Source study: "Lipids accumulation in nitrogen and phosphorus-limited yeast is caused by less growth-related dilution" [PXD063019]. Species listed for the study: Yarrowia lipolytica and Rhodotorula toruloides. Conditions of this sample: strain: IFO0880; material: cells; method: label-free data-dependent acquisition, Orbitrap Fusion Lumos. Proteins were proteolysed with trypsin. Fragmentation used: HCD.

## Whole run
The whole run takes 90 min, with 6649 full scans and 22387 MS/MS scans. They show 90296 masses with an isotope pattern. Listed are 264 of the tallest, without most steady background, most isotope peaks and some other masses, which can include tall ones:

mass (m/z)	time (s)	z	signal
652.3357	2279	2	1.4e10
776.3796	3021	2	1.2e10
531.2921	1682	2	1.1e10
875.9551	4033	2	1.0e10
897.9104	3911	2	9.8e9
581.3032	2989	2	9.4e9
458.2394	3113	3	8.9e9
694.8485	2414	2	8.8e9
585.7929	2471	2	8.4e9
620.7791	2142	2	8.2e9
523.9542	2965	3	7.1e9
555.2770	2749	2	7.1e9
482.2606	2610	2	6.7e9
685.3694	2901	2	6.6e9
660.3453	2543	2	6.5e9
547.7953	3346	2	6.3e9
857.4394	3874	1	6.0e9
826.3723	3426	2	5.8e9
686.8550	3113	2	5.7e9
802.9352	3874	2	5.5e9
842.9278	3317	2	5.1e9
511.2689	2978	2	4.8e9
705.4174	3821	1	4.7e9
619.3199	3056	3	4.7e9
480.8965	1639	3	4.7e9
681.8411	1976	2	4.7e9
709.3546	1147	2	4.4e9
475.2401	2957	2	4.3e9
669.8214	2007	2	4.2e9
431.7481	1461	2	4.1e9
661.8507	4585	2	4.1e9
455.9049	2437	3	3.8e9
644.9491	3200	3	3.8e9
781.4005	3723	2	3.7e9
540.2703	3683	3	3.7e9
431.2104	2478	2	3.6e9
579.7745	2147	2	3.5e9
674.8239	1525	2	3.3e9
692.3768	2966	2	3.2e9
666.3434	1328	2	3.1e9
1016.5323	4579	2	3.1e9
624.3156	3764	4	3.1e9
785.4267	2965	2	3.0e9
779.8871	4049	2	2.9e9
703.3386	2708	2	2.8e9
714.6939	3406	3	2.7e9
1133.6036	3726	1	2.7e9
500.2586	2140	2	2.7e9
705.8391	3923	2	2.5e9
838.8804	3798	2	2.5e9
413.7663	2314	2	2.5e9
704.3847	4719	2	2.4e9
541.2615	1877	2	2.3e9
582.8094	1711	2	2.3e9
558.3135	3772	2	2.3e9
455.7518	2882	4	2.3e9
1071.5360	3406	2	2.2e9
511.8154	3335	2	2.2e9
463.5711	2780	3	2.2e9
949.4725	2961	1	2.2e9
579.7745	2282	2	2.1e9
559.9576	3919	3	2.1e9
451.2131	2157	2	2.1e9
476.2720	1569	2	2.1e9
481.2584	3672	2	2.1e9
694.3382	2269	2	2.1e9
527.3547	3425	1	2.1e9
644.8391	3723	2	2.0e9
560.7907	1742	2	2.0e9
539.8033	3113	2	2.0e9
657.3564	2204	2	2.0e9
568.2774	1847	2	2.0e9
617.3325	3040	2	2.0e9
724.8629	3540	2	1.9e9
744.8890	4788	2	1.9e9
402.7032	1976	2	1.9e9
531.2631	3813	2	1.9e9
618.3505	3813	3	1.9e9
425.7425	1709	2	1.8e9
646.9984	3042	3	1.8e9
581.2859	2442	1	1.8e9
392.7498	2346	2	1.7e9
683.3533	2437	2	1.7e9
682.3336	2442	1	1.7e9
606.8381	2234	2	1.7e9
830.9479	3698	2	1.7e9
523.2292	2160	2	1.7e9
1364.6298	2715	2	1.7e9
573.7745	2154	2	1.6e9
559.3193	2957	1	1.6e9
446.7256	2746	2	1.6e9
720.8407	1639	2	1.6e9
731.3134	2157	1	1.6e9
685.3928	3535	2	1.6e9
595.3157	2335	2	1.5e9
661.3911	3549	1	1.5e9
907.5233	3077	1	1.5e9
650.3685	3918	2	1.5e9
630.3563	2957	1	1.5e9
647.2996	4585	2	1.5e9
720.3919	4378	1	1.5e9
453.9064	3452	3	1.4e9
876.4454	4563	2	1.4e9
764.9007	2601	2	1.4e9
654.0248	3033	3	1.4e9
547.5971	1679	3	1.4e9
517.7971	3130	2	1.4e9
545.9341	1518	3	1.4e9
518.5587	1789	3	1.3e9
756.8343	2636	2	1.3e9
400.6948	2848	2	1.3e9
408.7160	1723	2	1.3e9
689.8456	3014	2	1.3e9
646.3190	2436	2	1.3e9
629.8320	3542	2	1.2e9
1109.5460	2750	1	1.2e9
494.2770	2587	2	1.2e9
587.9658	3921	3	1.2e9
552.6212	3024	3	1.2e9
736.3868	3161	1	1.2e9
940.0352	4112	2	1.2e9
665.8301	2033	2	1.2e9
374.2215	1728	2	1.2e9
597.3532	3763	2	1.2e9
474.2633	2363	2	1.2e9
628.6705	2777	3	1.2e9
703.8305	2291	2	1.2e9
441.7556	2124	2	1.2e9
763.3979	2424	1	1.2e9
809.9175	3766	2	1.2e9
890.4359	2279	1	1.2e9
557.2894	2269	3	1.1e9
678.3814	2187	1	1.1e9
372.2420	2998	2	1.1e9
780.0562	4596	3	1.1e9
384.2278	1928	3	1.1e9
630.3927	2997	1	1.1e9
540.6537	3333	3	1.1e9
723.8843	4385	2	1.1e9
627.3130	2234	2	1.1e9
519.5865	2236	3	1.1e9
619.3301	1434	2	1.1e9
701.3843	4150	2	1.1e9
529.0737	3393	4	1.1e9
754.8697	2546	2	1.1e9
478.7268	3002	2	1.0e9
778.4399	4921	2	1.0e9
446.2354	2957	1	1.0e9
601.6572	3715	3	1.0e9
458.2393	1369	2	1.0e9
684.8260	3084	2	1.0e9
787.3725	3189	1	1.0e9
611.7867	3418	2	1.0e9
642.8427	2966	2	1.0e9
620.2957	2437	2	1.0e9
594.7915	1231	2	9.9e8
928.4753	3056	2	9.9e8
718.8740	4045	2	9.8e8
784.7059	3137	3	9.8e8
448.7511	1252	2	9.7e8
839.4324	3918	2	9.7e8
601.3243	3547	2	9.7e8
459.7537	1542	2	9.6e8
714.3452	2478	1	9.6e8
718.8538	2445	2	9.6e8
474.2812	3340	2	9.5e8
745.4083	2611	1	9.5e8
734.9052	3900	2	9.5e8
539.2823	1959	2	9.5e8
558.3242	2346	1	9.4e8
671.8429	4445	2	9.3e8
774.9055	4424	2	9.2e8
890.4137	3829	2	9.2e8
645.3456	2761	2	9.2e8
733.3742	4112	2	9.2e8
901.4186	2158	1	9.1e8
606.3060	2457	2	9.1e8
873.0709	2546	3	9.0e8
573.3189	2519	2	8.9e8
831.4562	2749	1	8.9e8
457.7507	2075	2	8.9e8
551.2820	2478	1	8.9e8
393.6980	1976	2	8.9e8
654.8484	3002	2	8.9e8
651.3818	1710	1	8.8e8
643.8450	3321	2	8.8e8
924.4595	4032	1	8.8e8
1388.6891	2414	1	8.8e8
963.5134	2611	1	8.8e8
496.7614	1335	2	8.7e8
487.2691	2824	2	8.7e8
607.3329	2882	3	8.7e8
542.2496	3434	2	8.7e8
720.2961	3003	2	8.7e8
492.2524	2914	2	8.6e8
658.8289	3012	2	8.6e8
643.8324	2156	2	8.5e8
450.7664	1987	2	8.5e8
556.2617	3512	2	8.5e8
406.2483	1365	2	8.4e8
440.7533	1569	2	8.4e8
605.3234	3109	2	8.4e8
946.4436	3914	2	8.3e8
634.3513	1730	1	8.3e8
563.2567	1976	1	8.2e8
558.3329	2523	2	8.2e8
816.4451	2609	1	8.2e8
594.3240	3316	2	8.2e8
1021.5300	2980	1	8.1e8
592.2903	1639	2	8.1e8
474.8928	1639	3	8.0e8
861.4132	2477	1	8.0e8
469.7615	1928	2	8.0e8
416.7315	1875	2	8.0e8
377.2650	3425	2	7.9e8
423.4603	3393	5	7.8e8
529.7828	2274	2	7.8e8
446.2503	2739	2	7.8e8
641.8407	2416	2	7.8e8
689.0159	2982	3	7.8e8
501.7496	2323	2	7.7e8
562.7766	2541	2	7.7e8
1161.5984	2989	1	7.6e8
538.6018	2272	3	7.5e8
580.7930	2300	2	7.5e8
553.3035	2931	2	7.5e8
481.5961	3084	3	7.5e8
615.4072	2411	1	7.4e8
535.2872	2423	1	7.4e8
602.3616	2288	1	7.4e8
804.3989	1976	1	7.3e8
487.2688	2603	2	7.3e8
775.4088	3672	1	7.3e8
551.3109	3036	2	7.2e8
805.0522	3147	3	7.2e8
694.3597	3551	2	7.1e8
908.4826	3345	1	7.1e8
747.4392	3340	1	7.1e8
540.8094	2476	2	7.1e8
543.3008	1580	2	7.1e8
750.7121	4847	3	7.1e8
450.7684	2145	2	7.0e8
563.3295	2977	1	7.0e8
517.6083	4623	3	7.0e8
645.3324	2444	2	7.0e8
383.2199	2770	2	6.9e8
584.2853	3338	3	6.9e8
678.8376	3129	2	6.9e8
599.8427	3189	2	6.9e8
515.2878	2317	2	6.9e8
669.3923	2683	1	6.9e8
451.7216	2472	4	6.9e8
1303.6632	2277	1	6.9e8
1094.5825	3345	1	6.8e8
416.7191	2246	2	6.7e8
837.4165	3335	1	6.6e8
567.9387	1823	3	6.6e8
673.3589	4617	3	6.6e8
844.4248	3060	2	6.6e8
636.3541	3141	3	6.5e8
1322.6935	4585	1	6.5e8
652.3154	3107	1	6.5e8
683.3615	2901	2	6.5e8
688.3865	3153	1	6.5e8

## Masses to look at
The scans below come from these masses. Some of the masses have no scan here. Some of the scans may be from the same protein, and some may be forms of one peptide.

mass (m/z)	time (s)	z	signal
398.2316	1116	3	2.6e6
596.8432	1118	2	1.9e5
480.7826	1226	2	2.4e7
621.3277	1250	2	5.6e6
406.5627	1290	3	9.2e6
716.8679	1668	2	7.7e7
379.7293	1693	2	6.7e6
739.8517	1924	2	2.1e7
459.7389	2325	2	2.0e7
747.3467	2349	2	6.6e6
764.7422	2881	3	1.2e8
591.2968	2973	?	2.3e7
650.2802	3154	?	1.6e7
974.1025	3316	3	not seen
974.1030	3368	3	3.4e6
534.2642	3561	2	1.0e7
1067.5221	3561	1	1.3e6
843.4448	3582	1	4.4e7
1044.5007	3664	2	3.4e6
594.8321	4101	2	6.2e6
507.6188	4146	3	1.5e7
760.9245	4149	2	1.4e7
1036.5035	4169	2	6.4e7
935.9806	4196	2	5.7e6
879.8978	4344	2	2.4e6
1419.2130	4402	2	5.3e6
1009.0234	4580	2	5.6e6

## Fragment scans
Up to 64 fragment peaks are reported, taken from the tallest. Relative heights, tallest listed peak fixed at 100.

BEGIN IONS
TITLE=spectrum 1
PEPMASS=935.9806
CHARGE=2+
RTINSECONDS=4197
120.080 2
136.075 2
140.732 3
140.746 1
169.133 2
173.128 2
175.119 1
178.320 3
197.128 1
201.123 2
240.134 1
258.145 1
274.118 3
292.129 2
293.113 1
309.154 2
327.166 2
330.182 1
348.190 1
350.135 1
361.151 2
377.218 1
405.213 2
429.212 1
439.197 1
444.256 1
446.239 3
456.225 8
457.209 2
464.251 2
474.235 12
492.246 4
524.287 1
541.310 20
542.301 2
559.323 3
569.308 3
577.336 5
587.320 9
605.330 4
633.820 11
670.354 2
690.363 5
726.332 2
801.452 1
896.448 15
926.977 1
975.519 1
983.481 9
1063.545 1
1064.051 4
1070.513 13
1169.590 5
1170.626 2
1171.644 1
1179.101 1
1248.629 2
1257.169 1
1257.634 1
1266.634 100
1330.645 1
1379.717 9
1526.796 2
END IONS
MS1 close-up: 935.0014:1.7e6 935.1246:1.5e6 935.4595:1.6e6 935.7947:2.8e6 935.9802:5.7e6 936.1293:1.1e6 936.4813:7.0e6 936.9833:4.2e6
Plausible peptides:
#1 SIGSFLPVSSPEEPPATR: 0.99
From: BY PROTMAP: gi|342321557|gb|EGU13490.1| Phophatase 2C family protein [Rhodotorula glutinis ATCC 204091] (FGENESH: predicted gene_8.239, A0A0K3CHU4)
Peak assignments:
1266.634 y12
541.310 y5
896.448 y8
1070.513 y10
474.235 b5-H2O
633.820 y12^2
983.481 y9
587.320 b6-H2O
1379.717 y13
577.336 a6
690.363 y13^2
1169.590 y11
605.330 b6
492.246 b5
274.118 internal GSF-H2O
173.128 a2
120.080 imm. F
670.354 y6
464.251 a5
292.129 internal GSF
1526.796 y14
327.166 b4-H2O
405.213 internal IGSF
1248.629 y12-H2O
169.133 internal PV-CO
201.123 b2
1330.645 b13
926.977 prec-H2O^2
258.145 b3
524.287 y5-NH3
801.452 b8
975.519 b10
348.190 internal SFL
330.182 internal SFL-H2O
444.256 y4
197.128 internal PV
240.134 b3-H2O
175.119 y1

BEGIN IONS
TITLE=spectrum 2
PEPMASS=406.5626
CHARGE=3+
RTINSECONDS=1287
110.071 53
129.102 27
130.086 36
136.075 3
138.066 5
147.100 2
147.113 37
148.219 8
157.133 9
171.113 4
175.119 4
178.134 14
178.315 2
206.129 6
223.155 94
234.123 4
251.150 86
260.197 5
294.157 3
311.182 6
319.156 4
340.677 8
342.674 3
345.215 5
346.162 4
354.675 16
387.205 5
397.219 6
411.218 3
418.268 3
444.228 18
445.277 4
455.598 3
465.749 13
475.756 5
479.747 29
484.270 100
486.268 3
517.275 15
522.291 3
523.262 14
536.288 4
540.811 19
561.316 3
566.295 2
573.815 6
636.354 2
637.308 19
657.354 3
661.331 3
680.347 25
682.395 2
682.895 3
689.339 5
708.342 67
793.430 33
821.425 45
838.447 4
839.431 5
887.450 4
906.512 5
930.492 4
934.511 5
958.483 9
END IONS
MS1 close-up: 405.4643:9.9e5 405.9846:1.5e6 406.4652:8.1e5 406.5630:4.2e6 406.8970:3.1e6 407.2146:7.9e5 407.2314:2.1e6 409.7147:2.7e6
Plausible peptides:
#1 HLPGRPDNAIK: 0.99
From: BY PROTMAP: gi|472585203|gb|EMS22769.1| transcriptional activator Myb [Rhodosporidium toruloides NP11] gi|647400030|emb|CDR45123.1| RHTO0S10e05248g1_1 [Rhodosporidium toruloides] (FGENESH: predicted gene_6.187, A0A0K3CCE1)
Peak assignments:
484.270 y9^2
223.155 a2
251.150 b2
110.071 imm. H
147.113 y1
130.086 y1-NH3
479.747 b9^2
129.102 y1-H2O
637.308 internal PGRPDN
540.811 y10^2
444.228 b8^2
523.262 internal PGRPD
958.483 b9
311.182 internal PGR
260.197 y2
475.756 y9-NH3^2
387.205 b7^2
887.450 b8
445.277 y4
930.492 a9
536.288 b10^2
657.354 y6

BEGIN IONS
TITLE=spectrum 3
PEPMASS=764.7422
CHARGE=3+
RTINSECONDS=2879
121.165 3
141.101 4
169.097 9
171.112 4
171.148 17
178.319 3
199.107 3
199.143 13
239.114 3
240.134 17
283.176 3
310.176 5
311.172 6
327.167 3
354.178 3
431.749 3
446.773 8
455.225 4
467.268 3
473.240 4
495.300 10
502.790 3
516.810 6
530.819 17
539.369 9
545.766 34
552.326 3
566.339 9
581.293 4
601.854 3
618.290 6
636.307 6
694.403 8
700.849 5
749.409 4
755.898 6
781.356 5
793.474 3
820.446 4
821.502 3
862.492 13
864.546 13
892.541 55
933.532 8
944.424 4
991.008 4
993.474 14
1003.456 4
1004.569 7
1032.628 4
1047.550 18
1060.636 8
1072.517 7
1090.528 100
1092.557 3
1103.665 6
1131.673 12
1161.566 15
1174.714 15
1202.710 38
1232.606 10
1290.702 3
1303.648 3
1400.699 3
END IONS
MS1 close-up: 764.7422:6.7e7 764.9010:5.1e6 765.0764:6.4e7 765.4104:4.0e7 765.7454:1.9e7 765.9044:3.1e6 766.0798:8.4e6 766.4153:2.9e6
Plausible peptides:
#1 VVIARPGAGAPAAAPTGAQYYYK: 0.99
From: GYF domain-containing protein (FGENESH: predicted gene_7.348, A0A0K3CHJ1)
Peak assignments:
1090.528 y9
892.541 b10
1202.710 b14
545.766 y9^2
1047.550 y21^2
530.819 b12^2
240.134 internal APA
171.148 a2
1161.566 y10
1174.714 a14
993.474 y8
864.546 a10
199.143 b2
1131.673 b13
1232.606 y11
495.300 b11^2
539.369 b5
566.339 b13^2
169.097 internal AP
446.773 b10^2
1060.636 b12
1072.517 y9-H2O
311.172 internal APAA
636.307 y4
618.290 internal PTGAQY
310.176 y2
700.849 y13^2
473.240 y3
141.101 internal AP-CO
820.446 b19-NH3^2
171.112 internal PT-CO
455.225 internal PTGAQ
991.008 y20^2
581.293 y10^2
1303.648 y12
601.854 b14^2
1400.699 y13
821.502 b9
199.107 internal PT
327.167 internal APTG
354.178 internal PGAGA

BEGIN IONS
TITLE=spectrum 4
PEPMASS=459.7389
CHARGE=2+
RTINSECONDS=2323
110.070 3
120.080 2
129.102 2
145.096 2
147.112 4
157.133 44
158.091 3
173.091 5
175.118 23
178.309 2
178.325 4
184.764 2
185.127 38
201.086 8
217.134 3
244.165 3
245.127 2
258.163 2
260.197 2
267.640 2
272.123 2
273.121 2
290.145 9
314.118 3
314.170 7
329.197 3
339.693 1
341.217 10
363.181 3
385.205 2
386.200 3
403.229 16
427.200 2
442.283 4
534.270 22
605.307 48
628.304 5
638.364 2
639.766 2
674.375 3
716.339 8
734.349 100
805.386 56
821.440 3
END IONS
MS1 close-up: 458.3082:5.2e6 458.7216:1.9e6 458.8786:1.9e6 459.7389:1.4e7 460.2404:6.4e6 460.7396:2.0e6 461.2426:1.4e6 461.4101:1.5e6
Plausible peptides:
#1 LAEAMLDR: 0.99
From: RHTO0S07e08174g1_1 (RHTO0S_07e08174g, A0A061B854)
Peak assignments:
734.349 y6
805.386 y7
605.307 y5
157.133 a2
185.127 b2
175.118 y1
534.270 y4
403.229 y3
290.145 y2
716.339 y6-H2O
201.086 internal AE
314.170 b3
173.091 internal AE-CO
386.200 y3-NH3
158.091 y1-NH3
385.205 b4
272.123 internal AEA
267.640 y4^2
273.121 y2-NH3

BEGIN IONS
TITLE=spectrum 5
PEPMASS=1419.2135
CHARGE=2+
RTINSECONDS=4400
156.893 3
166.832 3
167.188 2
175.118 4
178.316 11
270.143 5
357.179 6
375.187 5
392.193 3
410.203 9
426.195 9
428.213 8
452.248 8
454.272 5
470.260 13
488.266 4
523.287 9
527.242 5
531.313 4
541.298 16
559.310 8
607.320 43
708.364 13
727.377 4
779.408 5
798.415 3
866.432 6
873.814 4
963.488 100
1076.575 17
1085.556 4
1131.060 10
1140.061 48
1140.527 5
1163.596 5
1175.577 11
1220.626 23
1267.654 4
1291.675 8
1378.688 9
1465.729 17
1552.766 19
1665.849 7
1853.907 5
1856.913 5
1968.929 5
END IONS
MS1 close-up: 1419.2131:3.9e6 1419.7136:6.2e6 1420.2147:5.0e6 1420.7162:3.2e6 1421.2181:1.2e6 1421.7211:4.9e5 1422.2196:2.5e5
Plausible peptides:
#1 SSISLAPAAADTSLSSSAGSLPSATPSTFR: 0.99
From: P-loop containing nucleoside triphosphate hydrolase protein (FGENESH: predicted gene_2.371, A0A0K3CDV6)
Peak assignments:
963.488 y9
1140.061 y24^2
607.320 y5
1220.626 y12
1552.766 y16
1076.575 y10
1465.729 y15
541.298 b6-H2O
470.260 b5-H2O
708.364 y6
1175.577 y25^2
1131.060 y24-H2O^2
1378.688 y14
426.195 internal PAAAD
559.310 b6
1291.675 y13
1665.849 y17
357.179 b4-H2O
866.432 y8
1853.907 y19
270.143 b3-H2O
1968.929 y20
779.408 y7
527.242 internal PAAADT
1163.596 y11
375.187 b4
1856.913 b21-H2O
1085.556 b12
488.266 b5
1267.654 b14-H2O
531.313 a6
175.118 y1

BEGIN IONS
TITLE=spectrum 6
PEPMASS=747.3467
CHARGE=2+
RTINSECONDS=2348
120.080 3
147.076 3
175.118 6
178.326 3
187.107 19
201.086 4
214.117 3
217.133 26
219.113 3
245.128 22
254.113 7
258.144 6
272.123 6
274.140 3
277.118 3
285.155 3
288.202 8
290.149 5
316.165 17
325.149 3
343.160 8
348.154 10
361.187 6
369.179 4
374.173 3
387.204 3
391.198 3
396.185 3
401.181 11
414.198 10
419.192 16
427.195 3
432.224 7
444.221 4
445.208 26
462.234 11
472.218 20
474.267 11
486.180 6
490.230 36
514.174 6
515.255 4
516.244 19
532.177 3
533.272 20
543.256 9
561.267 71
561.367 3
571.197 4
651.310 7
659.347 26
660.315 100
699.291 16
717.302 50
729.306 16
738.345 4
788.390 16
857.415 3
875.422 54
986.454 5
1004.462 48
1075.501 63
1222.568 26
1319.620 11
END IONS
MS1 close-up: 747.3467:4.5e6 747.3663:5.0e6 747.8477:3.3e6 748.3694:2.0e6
Plausible peptides:
#1 SSPFAESEGQGEIR: 0.99
From: BY PROTMAP: gi|472587996|gb|EMS25492.1| SH3 domain protein [Rhodosporidium toruloides NP11] gi|647401501|emb|CDR47791.1| RHTO0S15e01904g1_1 [Rhodosporidium toruloides] (FGENESH: predicted gene_7.454, A0A0K3CGZ4)
Peak assignments:
660.315 y12^2
1075.501 y10
875.422 y8
1004.462 y9
490.230 b5
217.133 internal PF-CO
659.347 y6
1222.568 y11
445.208 internal PFAE
245.128 internal PF
472.218 b5-H2O
316.165 internal PFA
788.390 y7
419.192 b4
462.234 a5
1319.620 y12
401.181 b4-H2O
474.267 y4
348.154 internal FAE
288.202 y2
651.310 y12-H2O^2
254.113 b3-H2O
272.123 b3
175.118 y1
986.454 y9-H2O
201.086 internal AE
738.345 prec-H2O^2
391.198 a4
120.080 imm. F
219.113 internal FA
857.415 y8-H2O
147.076 a2

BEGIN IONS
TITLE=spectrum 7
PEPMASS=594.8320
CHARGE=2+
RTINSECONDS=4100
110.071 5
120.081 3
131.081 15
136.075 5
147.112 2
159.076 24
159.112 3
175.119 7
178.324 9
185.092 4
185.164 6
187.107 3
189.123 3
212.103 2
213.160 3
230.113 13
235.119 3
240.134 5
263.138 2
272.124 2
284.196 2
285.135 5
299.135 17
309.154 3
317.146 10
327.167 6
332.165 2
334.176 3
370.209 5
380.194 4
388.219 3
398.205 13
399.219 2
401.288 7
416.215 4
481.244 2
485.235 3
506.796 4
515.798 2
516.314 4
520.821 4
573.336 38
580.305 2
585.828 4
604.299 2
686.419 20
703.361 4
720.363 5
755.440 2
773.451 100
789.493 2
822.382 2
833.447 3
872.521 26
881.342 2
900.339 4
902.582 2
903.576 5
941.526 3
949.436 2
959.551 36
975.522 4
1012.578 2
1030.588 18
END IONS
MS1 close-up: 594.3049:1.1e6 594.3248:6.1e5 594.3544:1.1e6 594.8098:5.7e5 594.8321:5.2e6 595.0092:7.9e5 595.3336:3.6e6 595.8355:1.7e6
Plausible peptides:
#1 SAASVSLGDLIR: 0.99
From: BY PROTMAP: gi|472585203|gb|EMS22769.1| transcriptional activator Myb [Rhodosporidium toruloides NP11] gi|647400030|emb|CDR45123.1| RHTO0S10e05248g1_1 [Rhodosporidium toruloides] (FGENESH: predicted gene_6.187, A0A0K3CCE1)
Peak assignments:
773.451 y7
573.336 y5
959.551 y9
872.521 y8
159.076 b2
686.419 y6
1030.588 y10
299.135 b4-H2O
131.081 a2
398.205 b5-H2O
230.113 b3
317.146 b4
401.288 y3
175.119 y1
516.314 y4
506.796 y10-H2O^2
416.215 b5
585.828 prec-H2O^2
187.107 internal SV
388.219 a5
485.235 b6-H2O
159.112 internal SV-CO
755.440 y7-H2O
1012.578 y10-H2O
212.103 b3-H2O
515.798 y10^2

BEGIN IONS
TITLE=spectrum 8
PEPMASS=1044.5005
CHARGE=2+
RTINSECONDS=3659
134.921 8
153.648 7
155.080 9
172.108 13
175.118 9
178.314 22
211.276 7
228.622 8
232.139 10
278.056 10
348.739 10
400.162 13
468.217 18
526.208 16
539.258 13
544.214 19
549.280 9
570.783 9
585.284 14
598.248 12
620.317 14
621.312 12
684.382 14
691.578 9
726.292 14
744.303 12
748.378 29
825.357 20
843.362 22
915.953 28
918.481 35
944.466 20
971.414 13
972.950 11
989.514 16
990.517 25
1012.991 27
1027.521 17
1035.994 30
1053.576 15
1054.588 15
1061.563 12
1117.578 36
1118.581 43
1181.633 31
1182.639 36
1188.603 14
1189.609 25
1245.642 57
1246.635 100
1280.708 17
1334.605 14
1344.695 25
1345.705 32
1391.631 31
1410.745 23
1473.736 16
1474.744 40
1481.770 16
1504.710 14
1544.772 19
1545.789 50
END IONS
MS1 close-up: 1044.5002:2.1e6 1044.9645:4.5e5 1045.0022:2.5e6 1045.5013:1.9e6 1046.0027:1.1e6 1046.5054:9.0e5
Plausible peptides:
#1 GSGGPGMAEVGAGAAGLGAAGM(ox)LGR: 0.99
From: BY PROTMAP: gi|342319870|gb|EGU11815.1| Proteophosphoglycan ppg4 [Rhodotorula glutinis ATCC 204091] (FGENESH: predicted gene_3.269, A0A0K3CBE7)
Peak assignments:
1245.642 y15
1118.581 y13 isotope
1182.639 y15-CH4SO isotope
1117.578 y13
918.481 y10
1345.705 y16 isotope
1181.633 y15-CH4SO
1035.994 prec-NH3^2
748.378 y8
1344.695 y16
843.362 b10
825.357 b10-H2O
1544.772 y18
544.214 b7
1280.708 y16-CH4SO
1473.736 y17
989.514 y11
526.208 b7-H2O
1054.588 y13-CH4SO isotope
1053.576 y13-CH4SO
620.317 y6
726.292 b9-H2O
1188.603 y14
971.414 b12
744.303 b9
232.139 y2
549.280 y5
175.118 y1

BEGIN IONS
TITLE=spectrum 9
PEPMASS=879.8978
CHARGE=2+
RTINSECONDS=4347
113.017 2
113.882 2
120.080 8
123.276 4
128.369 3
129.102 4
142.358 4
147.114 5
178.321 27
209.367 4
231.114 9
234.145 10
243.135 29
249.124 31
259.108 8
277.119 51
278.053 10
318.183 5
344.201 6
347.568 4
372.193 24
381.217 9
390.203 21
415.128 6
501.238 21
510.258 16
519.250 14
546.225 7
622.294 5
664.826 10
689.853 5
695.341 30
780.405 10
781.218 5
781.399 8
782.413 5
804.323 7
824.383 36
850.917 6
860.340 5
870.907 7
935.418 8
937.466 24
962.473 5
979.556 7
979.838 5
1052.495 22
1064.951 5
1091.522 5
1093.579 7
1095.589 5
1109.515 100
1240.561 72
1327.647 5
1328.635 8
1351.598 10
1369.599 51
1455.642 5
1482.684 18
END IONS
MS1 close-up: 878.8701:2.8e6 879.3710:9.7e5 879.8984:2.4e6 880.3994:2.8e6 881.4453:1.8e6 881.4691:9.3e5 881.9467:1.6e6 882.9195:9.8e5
Plausible peptides:
#1 EFLEMGDIEGQEFSK: 0.99
From: GYF domain-containing protein (FGENESH: predicted gene_7.348, A0A0K3CHJ1)
Peak assignments:
1109.515 y10
1240.561 y11
1369.599 y12
277.119 b2
824.383 y7
249.124 a2
695.341 y6
243.135 internal LE
372.193 b3-H2O
937.466 y8
1052.495 y9
390.203 b3
501.238 b4-H2O
1482.684 y13
510.258 y4
519.250 b4
234.145 y2
1351.598 y12-H2O
381.217 y3
935.418 b8
259.108 b2-H2O
120.080 imm. F
804.323 b7-H2O
147.114 y1
129.102 y1-H2O

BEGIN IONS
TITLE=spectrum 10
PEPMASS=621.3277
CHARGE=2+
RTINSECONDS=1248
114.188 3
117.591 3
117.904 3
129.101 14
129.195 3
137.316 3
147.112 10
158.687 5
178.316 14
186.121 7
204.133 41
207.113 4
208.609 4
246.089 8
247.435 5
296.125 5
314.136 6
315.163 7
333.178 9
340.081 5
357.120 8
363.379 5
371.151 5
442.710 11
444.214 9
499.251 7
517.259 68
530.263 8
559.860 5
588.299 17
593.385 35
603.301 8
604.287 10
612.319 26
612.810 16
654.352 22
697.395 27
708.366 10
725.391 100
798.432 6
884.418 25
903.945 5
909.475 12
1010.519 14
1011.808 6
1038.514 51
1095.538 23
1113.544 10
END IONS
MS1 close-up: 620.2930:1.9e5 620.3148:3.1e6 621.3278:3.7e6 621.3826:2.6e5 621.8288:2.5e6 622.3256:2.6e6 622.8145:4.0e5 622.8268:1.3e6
Plausible peptides:
#1 REGTPLAPSEGK: 0.99
From: dihydroxy-acid dehydratase (FGENESH: predicted gene_10.338, A0A0K3CMD9)
Peak assignments:
725.391 b7
517.259 y5
1038.514 b10
204.133 y2
697.395 a7
612.319 prec-H2O^2
1095.538 b11
654.352 b6
588.299 y6
612.810 prec-NH3^2
129.101 y1-H2O
1010.519 a10
909.475 b9
708.366 b7-NH3
147.112 y1
333.178 y3
444.214 b4
499.251 y5-H2O
315.163 y3-H2O
186.121 y2-H2O
798.432 y8
371.151 internal PSEG

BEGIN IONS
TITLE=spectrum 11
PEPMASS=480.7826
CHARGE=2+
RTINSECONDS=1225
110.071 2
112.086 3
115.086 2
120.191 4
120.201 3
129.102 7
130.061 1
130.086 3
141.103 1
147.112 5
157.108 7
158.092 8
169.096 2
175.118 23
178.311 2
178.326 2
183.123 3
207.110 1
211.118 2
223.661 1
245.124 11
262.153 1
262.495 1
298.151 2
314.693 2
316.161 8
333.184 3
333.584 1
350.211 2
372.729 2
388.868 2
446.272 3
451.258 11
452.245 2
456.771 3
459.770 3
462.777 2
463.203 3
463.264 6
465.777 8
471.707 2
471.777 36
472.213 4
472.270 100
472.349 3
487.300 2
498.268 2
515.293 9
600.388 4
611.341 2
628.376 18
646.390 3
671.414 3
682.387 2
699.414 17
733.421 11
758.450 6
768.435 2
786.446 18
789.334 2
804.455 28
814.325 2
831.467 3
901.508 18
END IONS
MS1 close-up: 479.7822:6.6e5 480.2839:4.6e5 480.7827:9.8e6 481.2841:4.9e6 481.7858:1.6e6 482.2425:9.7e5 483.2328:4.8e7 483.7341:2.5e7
Plausible peptides:
#1 RASSLIASR: 0.99
From: BY PROTMAP: gi|472587996|gb|EMS25492.1| SH3 domain protein [Rhodosporidium toruloides NP11] gi|647401501|emb|CDR47791.1| RHTO0S15e01904g1_1 [Rhodosporidium toruloides] (FGENESH: predicted gene_7.454, A0A0K3CGZ4)
Peak assignments:
472.270 prec-NH3^2
471.777 prec-H2O^2
804.455 y8
175.118 y1
628.376 b6
786.446 b8
699.414 b7
733.421 y7
245.124 y2-NH3
515.293 b5
316.161 y3-NH3
158.092 y1-NH3
157.108 y1-H2O
758.450 a8
112.086 imm. R-NH3
333.184 y3
646.390 y6
446.272 y4
298.151 b3-NH3
350.211 b7^2
498.268 b5-NH3
768.435 b8-H2O
682.387 b7-NH3
314.693 b6^2
211.118 b2-NH3
487.300 a5
262.153 y2

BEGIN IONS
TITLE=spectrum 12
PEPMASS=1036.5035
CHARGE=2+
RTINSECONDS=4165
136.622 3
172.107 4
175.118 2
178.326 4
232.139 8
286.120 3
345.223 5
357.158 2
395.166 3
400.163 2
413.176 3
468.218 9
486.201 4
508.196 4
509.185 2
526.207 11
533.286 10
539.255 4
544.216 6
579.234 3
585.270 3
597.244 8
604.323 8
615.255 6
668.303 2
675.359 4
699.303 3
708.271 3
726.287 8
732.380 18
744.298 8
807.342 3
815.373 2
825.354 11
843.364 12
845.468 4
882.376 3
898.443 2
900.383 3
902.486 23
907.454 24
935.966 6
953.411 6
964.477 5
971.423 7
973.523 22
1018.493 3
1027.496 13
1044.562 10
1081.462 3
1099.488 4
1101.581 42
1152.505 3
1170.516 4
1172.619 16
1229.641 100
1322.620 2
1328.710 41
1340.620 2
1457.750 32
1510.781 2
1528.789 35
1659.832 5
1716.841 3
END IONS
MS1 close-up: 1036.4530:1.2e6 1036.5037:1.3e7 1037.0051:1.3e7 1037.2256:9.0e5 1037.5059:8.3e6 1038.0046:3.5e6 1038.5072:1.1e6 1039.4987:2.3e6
Compared with scan 8, this peptide measures about 15.99 Da lighter. The peaks in common include that scan's b7, b9, b10, b12, y1 and y2. Shifted by that mass: that scan's y5 to 533.286, y6 to 604.323, y8 to 732.380, y10 to 902.486, y11 to 973.523.
Plausible peptides:
#1 GSGGPGMAEVGAGAAGLGAAGMLGR: 0.99
From: BY PROTMAP: gi|342319870|gb|EGU11815.1| Proteophosphoglycan ppg4 [Rhodotorula glutinis ATCC 204091] (FGENESH: predicted gene_3.269, A0A0K3CBE7)
Peak assignments:
1229.641 y15
1101.581 y13
1328.710 y16
1528.789 y18
1457.750 y17
907.454 y21^2
902.486 y10
973.523 y11
732.380 y8
1172.619 y14
1027.496 prec-H2O^2
843.364 b10
825.354 b10-H2O
526.207 b7-H2O
1044.562 y12
533.286 y5
597.244 b8-H2O
726.287 b9-H2O
604.323 y6
232.139 y2
744.298 b9
971.423 b12
544.216 b7
935.966 y22^2
615.255 b8
953.411 b12-H2O
1659.832 y19
964.477 y23^2
345.223 y3
1099.488 b14
1170.516 b15
675.359 y7
845.468 y9
486.201 internal PGMAE
585.270 internal PGMAEV
395.166 b6-H2O
882.376 b11-H2O
1081.462 b14-H2O
1152.505 b15-H2O
286.120 internal PGM
1716.841 y20
413.176 b6
900.383 b11
175.118 y1
1322.620 b17-H2O
1340.620 b17
357.158 internal PGMA
815.373 a10
1510.781 y18-H2O
898.443 y21-H2O^2

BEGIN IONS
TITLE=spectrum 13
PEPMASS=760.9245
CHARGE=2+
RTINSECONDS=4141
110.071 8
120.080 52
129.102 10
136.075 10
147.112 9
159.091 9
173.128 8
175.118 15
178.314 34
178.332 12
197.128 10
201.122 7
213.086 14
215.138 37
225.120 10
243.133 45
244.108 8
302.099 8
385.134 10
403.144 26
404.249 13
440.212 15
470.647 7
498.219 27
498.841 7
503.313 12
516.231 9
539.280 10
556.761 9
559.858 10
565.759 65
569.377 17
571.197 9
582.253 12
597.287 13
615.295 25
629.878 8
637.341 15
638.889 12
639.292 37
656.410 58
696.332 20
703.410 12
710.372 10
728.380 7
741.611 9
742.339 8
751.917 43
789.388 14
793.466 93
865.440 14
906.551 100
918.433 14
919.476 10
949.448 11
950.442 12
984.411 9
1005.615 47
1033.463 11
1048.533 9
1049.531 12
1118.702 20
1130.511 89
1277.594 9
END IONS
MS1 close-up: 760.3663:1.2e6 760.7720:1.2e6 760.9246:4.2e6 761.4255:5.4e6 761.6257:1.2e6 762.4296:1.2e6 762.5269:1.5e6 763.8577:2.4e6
Plausible peptides:
#1 DEGTLVLHSPLALR: 0.99
From: Mitochondrial inner membrane protease subunit (FGENESH: predicted gene_2.373, A0A0K3C8Z7)
Peak assignments:
906.551 y8
793.466 y7
656.410 y6
1005.615 y9
751.917 prec-H2O^2
215.138 internal TL
498.219 b5-H2O
403.144 b4
615.295 b6
1118.702 y10
569.377 y5
175.118 y1
865.440 b8
597.287 b6-H2O
1049.531 b10
503.313 y9^2
638.889 y12^2
703.410 y13^2
385.134 b4-H2O
197.128 internal TL-H2O
559.858 y10^2
710.372 b7-H2O
516.231 b5
629.878 y12-H2O^2
110.071 imm. H
302.099 b3
728.380 b7

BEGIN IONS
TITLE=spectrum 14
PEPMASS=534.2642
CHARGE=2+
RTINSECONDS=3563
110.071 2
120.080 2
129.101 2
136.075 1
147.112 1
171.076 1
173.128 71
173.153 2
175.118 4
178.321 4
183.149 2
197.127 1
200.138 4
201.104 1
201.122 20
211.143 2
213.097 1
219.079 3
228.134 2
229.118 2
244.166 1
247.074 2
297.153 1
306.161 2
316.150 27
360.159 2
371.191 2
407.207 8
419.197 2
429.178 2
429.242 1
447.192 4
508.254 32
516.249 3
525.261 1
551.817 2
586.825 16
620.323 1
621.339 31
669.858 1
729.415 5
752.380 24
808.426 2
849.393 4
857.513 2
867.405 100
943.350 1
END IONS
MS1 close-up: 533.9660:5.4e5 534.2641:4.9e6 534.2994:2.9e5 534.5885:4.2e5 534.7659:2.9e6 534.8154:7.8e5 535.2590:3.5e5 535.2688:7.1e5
Plausible peptides:
#1 SLDMLTTMR: 0.99
From: BY PROTMAP: gi|342319870|gb|EGU11815.1| Proteophosphoglycan ppg4 [Rhodotorula glutinis ATCC 204091] (FGENESH: predicted gene_3.269, A0A0K3CBE7)
Peak assignments:
867.405 y7
173.128 a2
508.254 y4
621.339 y5
316.150 b3
752.380 y6
201.122 b2
407.207 y3
175.118 y1
447.192 b4
849.393 y7-H2O
219.079 internal DM-CO
419.197 a4
429.178 b4-H2O
306.161 y2
247.074 internal DM
229.118 internal LD
360.159 internal LDM
525.261 prec-H2O^2

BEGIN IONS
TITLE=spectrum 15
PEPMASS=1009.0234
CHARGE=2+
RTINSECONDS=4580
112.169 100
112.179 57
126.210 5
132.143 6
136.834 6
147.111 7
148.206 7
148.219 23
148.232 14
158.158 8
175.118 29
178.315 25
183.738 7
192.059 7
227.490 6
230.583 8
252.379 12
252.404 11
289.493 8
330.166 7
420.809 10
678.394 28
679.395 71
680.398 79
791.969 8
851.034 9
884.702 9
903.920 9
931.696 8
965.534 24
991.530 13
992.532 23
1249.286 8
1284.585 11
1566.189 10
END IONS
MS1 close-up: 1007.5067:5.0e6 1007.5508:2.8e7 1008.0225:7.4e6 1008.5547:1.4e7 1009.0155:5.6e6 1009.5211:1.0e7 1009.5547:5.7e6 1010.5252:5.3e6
Plausible peptides: no reliable match

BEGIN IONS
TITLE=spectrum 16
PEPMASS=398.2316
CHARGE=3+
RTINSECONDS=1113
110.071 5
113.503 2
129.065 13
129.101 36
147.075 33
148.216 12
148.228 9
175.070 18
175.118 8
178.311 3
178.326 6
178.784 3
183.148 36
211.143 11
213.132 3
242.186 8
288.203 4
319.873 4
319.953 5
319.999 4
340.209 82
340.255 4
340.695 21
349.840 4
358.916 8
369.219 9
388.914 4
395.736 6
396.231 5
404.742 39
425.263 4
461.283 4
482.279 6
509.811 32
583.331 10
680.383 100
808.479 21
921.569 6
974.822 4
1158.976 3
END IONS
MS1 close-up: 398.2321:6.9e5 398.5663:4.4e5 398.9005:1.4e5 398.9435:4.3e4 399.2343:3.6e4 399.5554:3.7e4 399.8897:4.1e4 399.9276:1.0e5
Plausible peptides:
#1 SSPIKPTGHIR: 0.99
From: dihydroxy-acid dehydratase (FGENESH: predicted gene_10.338, A0A0K3CMD9)
Peak assignments:
680.383 y6
340.209 y9^3
404.742 y7^2
183.148 internal PI-CO
147.075 a2
509.811 y9^2
340.695 y6^2
808.479 y7
175.070 b2
211.143 internal PI
583.331 y5
369.219 y10^3
175.118 y1
242.186 internal IK
395.736 y7-H2O^2
482.279 y4
921.569 y8
110.071 imm. H
396.231 y7-NH3^2
461.283 y8^2
425.263 y3
288.203 y2
213.132 y3^2

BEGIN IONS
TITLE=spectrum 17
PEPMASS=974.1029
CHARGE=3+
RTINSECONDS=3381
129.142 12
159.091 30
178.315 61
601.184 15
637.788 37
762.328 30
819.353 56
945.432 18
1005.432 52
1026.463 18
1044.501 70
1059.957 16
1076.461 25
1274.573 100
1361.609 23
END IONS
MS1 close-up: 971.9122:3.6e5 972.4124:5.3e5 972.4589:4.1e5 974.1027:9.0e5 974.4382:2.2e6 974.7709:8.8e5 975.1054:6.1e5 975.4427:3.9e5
Plausible peptides:
#1 ERETVGSEGVWGGGSASPTAWGGENEGEK: 0.90
From: BY PROTMAP: gi|472587996|gb|EMS25492.1| SH3 domain protein [Rhodosporidium toruloides NP11] gi|647401501|emb|CDR47791.1| RHTO0S15e01904g1_1 [Rhodosporidium toruloides] (FGENESH: predicted gene_7.454, A0A0K3CGZ4)
Peak assignments:
1274.573 y12
1044.501 b10
819.353 y8
1005.432 y9
637.788 y12^2
762.328 y7
159.091 imm. W
1076.461 y10
1361.609 y13
945.432 b9

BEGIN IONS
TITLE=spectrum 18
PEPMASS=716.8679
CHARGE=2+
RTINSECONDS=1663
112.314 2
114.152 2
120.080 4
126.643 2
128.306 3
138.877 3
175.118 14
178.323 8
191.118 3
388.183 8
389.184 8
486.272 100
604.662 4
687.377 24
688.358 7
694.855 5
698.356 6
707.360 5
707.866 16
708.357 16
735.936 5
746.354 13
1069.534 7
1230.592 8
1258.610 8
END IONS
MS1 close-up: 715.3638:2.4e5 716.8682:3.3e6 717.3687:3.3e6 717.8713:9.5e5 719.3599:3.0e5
Plausible peptides: no confident match

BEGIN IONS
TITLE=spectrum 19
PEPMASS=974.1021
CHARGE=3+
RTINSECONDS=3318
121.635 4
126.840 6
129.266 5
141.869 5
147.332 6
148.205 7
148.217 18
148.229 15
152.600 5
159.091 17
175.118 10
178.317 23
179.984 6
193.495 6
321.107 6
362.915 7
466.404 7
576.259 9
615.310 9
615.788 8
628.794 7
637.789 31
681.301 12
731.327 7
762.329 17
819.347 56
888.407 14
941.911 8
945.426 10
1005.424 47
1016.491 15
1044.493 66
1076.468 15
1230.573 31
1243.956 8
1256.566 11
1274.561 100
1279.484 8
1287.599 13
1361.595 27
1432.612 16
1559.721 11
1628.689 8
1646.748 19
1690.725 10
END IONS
The same precursor as scan 17. The peaks in common include scan 17's b10, y7, y8, y9, y10, y12, y12^2 and y13.
Plausible peptides:
#1 ERETVGSEGVWGGGSASPTAWGGENEGEK: 0.99
From: BY PROTMAP: gi|472587996|gb|EMS25492.1| SH3 domain protein [Rhodosporidium toruloides NP11] gi|647401501|emb|CDR47791.1| RHTO0S15e01904g1_1 [Rhodosporidium toruloides] (FGENESH: predicted gene_7.454, A0A0K3CGZ4)
Peak assignments:
1274.561 y12
1044.493 b10
819.347 y8
1005.424 y9
637.789 y12^2
1230.573 b11
1361.595 y13
1646.748 b17
762.329 y7
159.091 imm. W
1432.612 y14
1076.468 y10
888.407 b8
1287.599 b12
681.301 y13^2
1559.721 b16
1256.566 y12-H2O
945.426 b9
1690.725 y18
576.259 y5
615.310 b5
615.788 b11^2

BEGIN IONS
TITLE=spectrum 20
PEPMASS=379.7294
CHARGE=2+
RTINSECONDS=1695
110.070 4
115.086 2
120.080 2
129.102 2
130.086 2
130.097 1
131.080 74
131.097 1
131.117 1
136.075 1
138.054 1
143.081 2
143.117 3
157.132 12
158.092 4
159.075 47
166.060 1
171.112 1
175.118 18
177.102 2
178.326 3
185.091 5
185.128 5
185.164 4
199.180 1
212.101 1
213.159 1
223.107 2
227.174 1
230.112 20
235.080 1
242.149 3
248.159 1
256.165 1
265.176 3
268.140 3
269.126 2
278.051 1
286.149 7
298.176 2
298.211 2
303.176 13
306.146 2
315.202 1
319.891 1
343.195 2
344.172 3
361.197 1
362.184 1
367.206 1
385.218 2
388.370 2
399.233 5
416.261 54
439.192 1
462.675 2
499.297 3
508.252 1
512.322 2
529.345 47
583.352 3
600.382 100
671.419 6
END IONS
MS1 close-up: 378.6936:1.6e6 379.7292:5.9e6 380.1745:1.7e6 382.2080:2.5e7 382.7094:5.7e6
Plausible peptides:
#1 SAALVAAR: 0.98
From: ATP synthase subunit delta, mitochondrial (Rt10032_c04g2105, A0A511KCK0)
Peak assignments:
600.382 y6
131.080 a2
416.261 y4
159.075 b2
529.345 y5
230.112 b3
175.118 y1
157.132 internal AL-CO
671.419 y7
185.128 internal AL
399.233 y4-NH3
185.164 internal LV-CO
158.092 y1-NH3
242.149 internal VAA
265.176 y5^2
143.117 internal VA-CO
583.352 y6-NH3
343.195 b4
115.086 internal AA-CO
143.081 internal AA
512.322 y5-NH3
212.101 b3-H2O
171.112 internal VA
315.202 a4
256.165 internal AAL
213.159 internal LV

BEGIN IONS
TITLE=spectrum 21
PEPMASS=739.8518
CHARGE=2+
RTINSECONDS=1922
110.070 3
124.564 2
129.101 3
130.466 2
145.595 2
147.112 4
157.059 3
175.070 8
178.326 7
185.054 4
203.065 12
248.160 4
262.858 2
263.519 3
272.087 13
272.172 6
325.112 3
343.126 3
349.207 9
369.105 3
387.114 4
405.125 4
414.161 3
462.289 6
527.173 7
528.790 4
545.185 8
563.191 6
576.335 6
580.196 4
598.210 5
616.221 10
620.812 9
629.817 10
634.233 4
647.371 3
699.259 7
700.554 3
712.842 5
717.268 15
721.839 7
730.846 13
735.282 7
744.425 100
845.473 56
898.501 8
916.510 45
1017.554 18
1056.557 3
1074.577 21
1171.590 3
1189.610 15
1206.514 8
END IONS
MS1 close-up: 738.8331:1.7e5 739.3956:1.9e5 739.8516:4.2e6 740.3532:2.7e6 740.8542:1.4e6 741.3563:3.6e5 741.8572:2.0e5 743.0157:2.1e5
Plausible peptides:
#1 DSSDGTATPANLTTK: 0.99
From: P-loop containing nucleoside triphosphate hydrolase protein (FGENESH: predicted gene_2.371, A0A0K3CDV6)
Peak assignments:
744.425 y7
845.473 y8
916.510 y9
1074.577 y11
1017.554 y10
1189.610 y12
717.268 b8-H2O
730.846 prec-H2O^2
272.087 b3-H2O
203.065 b2
616.221 b7-H2O
629.817 y13-H2O^2
349.207 y3
545.185 b6-H2O
175.070 a2
898.501 y9-H2O
735.282 b8
576.335 y5
462.289 y4
563.191 b6
248.160 y2
634.233 b7
387.114 b4-H2O
405.125 b4
147.112 y1
185.054 b2-H2O
528.790 y11-H2O^2
1056.557 y11-H2O
1171.590 y12-H2O
647.371 y6
129.101 y1-H2O

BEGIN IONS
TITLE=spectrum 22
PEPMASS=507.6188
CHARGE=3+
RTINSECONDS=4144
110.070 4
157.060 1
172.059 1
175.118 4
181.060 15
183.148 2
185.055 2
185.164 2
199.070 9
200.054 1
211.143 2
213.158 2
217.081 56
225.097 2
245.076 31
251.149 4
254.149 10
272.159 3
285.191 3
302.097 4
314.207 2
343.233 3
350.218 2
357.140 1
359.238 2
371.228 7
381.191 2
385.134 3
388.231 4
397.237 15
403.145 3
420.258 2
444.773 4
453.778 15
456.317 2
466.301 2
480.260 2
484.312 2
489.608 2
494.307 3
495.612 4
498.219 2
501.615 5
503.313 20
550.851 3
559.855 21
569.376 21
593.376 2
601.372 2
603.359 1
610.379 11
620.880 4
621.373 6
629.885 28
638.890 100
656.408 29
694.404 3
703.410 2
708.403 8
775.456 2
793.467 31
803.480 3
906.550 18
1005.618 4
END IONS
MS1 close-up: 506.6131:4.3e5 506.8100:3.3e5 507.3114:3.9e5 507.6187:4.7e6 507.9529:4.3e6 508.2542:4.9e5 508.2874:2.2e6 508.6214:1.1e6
Same neutral mass as scan 13, at another charge and at about the same time. The peaks in common include that scan's y6, y7, y8, y9, y9^2, y10^2, y12^2 and y13^2.
Plausible peptides:
#1 DEGTLVLHSPLALR: 0.99
From: Mitochondrial inner membrane protease subunit (FGENESH: predicted gene_2.373, A0A0K3C8Z7)
Peak assignments:
638.890 y12^2
217.081 a2
793.467 y7
245.076 b2
656.408 y6
629.885 y12-H2O^2
559.855 y10^2
569.376 y5
503.313 y9^2
906.550 y8
453.778 y8^2
397.237 y7^2
610.379 y11^2
254.149 internal GTL-H2O
371.228 internal GTLV
501.615 prec-H2O^3
388.231 y7-H2O^2
444.773 y8-H2O^2
1005.618 y9
302.097 b3
251.149 internal LH
110.070 imm. H
175.118 y1
694.404 y13-H2O^2
385.134 b4-H2O
272.159 internal GTL
494.307 y9-H2O^2
285.191 y5^2
403.145 b4
550.851 y10-H2O^2
703.410 y13^2
183.148 internal PL-CO
211.143 internal PL
775.456 y7-H2O
185.164 internal LV-CO
350.218 internal VLH
359.238 y3
225.097 internal HS
601.372 y11-H2O^2
213.158 internal LV
498.219 b5-H2O
314.207 internal TLV

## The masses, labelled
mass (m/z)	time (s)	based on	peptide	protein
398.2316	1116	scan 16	SSPIKPTGHIR	dihydroxy-acid dehydratase (A0A0K3CMD9)
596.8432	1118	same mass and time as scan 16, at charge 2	SSPIKPTGHIR	dihydroxy-acid dehydratase (A0A0K3CMD9)
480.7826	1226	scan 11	RASSLIASR	BY PROTMAP: gi|472587996|gb|EMS25492.1| SH3 domain protein [Rhodosporidium toruloides NP11] gi|647401501|emb|CDR47791.1| RHTO0S15e01904g1_1 [Rhodosporidium toruloides] (A0A0K3CGZ4)
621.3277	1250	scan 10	REGTPLAPSEGK	dihydroxy-acid dehydratase (A0A0K3CMD9)
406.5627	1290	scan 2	HLPGRPDNAIK	BY PROTMAP: gi|472585203|gb|EMS22769.1| transcriptional activator Myb [Rhodosporidium toruloides NP11] gi|647400030|emb|CDR45123.1| RHTO0S10e05248g1_1 [Rhodosporidium toruloides] (A0A0K3CCE1)
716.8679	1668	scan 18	unassigned	-
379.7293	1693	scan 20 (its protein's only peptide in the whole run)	SAALVAAR	ATP synthase subunit delta, mitochondrial (A0A511KCK0) (rests on one peptide)
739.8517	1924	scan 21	DSSDGTATPANLTTK	P-loop containing nucleoside triphosphate hydrolase protein (A0A0K3CDV6)
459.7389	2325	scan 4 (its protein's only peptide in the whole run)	LAEAMLDR	RHTO0S07e08174g1_1 (A0A061B854) (rests on one peptide)
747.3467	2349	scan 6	SSPFAESEGQGEIR	BY PROTMAP: gi|472587996|gb|EMS25492.1| SH3 domain protein [Rhodosporidium toruloides NP11] gi|647401501|emb|CDR47791.1| RHTO0S15e01904g1_1 [Rhodosporidium toruloides] (A0A0K3CGZ4)
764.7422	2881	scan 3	VVIARPGAGAPAAAPTGAQYYYK	GYF domain-containing protein (A0A0K3CHJ1)
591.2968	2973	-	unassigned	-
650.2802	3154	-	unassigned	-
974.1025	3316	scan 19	ERETVGSEGVWGGGSASPTAWGGENEGEK	BY PROTMAP: gi|472587996|gb|EMS25492.1| SH3 domain protein [Rhodosporidium toruloides NP11] gi|647401501|emb|CDR47791.1| RHTO0S15e01904g1_1 [Rhodosporidium toruloides] (A0A0K3CGZ4)
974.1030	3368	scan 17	ERETVGSEGVWGGGSASPTAWGGENEGEK	BY PROTMAP: gi|472587996|gb|EMS25492.1| SH3 domain protein [Rhodosporidium toruloides NP11] gi|647401501|emb|CDR47791.1| RHTO0S15e01904g1_1 [Rhodosporidium toruloides] (A0A0K3CGZ4)
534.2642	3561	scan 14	SLDMLTTMR	BY PROTMAP: gi|342319870|gb|EGU11815.1| Proteophosphoglycan ppg4 [Rhodotorula glutinis ATCC 204091] (A0A0K3CBE7)
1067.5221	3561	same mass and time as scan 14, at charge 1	SLDMLTTMR	BY PROTMAP: gi|342319870|gb|EGU11815.1| Proteophosphoglycan ppg4 [Rhodotorula glutinis ATCC 204091] (A0A0K3CBE7)
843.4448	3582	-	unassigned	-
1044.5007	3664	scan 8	GSGGPGMAEVGAGAAGLGAAGM(ox)LGR	BY PROTMAP: gi|342319870|gb|EGU11815.1| Proteophosphoglycan ppg4 [Rhodotorula glutinis ATCC 204091] (A0A0K3CBE7)
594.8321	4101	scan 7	SAASVSLGDLIR	BY PROTMAP: gi|472585203|gb|EMS22769.1| transcriptional activator Myb [Rhodosporidium toruloides NP11] gi|647400030|emb|CDR45123.1| RHTO0S10e05248g1_1 [Rhodosporidium toruloides] (A0A0K3CCE1)
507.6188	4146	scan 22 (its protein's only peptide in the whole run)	DEGTLVLHSPLALR	Mitochondrial inner membrane protease subunit (A0A0K3C8Z7) (rests on one peptide)
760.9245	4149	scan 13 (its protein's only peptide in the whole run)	DEGTLVLHSPLALR	Mitochondrial inner membrane protease subunit (A0A0K3C8Z7) (rests on one peptide)
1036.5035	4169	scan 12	GSGGPGMAEVGAGAAGLGAAGMLGR	BY PROTMAP: gi|342319870|gb|EGU11815.1| Proteophosphoglycan ppg4 [Rhodotorula glutinis ATCC 204091] (A0A0K3CBE7)
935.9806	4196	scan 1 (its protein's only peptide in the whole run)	SIGSFLPVSSPEEPPATR	BY PROTMAP: gi|342321557|gb|EGU13490.1| Phophatase 2C family protein [Rhodotorula glutinis ATCC 204091] (A0A0K3CHU4) (rests on one peptide)
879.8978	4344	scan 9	EFLEMGDIEGQEFSK	GYF domain-containing protein (A0A0K3CHJ1)
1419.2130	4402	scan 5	SSISLAPAAADTSLSSSAGSLPSATPSTFR	P-loop containing nucleoside triphosphate hydrolase protein (A0A0K3CDV6)
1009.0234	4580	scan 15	unassigned	-

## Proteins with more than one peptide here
- Scans 2 and 7: 2 peptides of BY PROTMAP: gi|472585203|gb|EMS22769.1| transcriptional activator Myb [Rhodosporidium toruloides NP11] gi|647400030|emb|CDR45123.1| RHTO0S10e05248g1_1 [Rhodosporidium toruloides] (FGENESH: predicted gene_6.187, A0A0K3CCE1). These scans cover residues 140-150 and 834-845 of its 885 residues.
- Scans 3 and 9: 2 peptides of GYF domain-containing protein (FGENESH: predicted gene_7.348, A0A0K3CHJ1). These scans cover residues 132-146 and 426-448 of its 503 residues.
- Scans 5 and 21: 2 peptides of P-loop containing nucleoside triphosphate hydrolase protein (FGENESH: predicted gene_2.371, A0A0K3CDV6). These scans cover residues 275-289 and 981-1010 of its 1134 residues.
- Scans 6, 11, 17 and 19: 3 peptides of BY PROTMAP: gi|472587996|gb|EMS25492.1| SH3 domain protein [Rhodosporidium toruloides NP11] gi|647401501|emb|CDR47791.1| RHTO0S15e01904g1_1 [Rhodosporidium toruloides] (FGENESH: predicted gene_7.454, A0A0K3CGZ4). These scans cover residues 201-229, 332-345 and 521-529 of its 558 residues.
- Scans 8, 12 and 14: 2 peptides of BY PROTMAP: gi|342319870|gb|EGU11815.1| Proteophosphoglycan ppg4 [Rhodotorula glutinis ATCC 204091] (FGENESH: predicted gene_3.269, A0A0K3CBE7). These scans cover residues 325-333 and 1189-1213 of its 1372 residues.
- Scans 10 and 16: 2 peptides of dihydroxy-acid dehydratase (FGENESH: predicted gene_10.338, A0A0K3CMD9). These scans cover residues 27-38 and 392-402 of its 582 residues.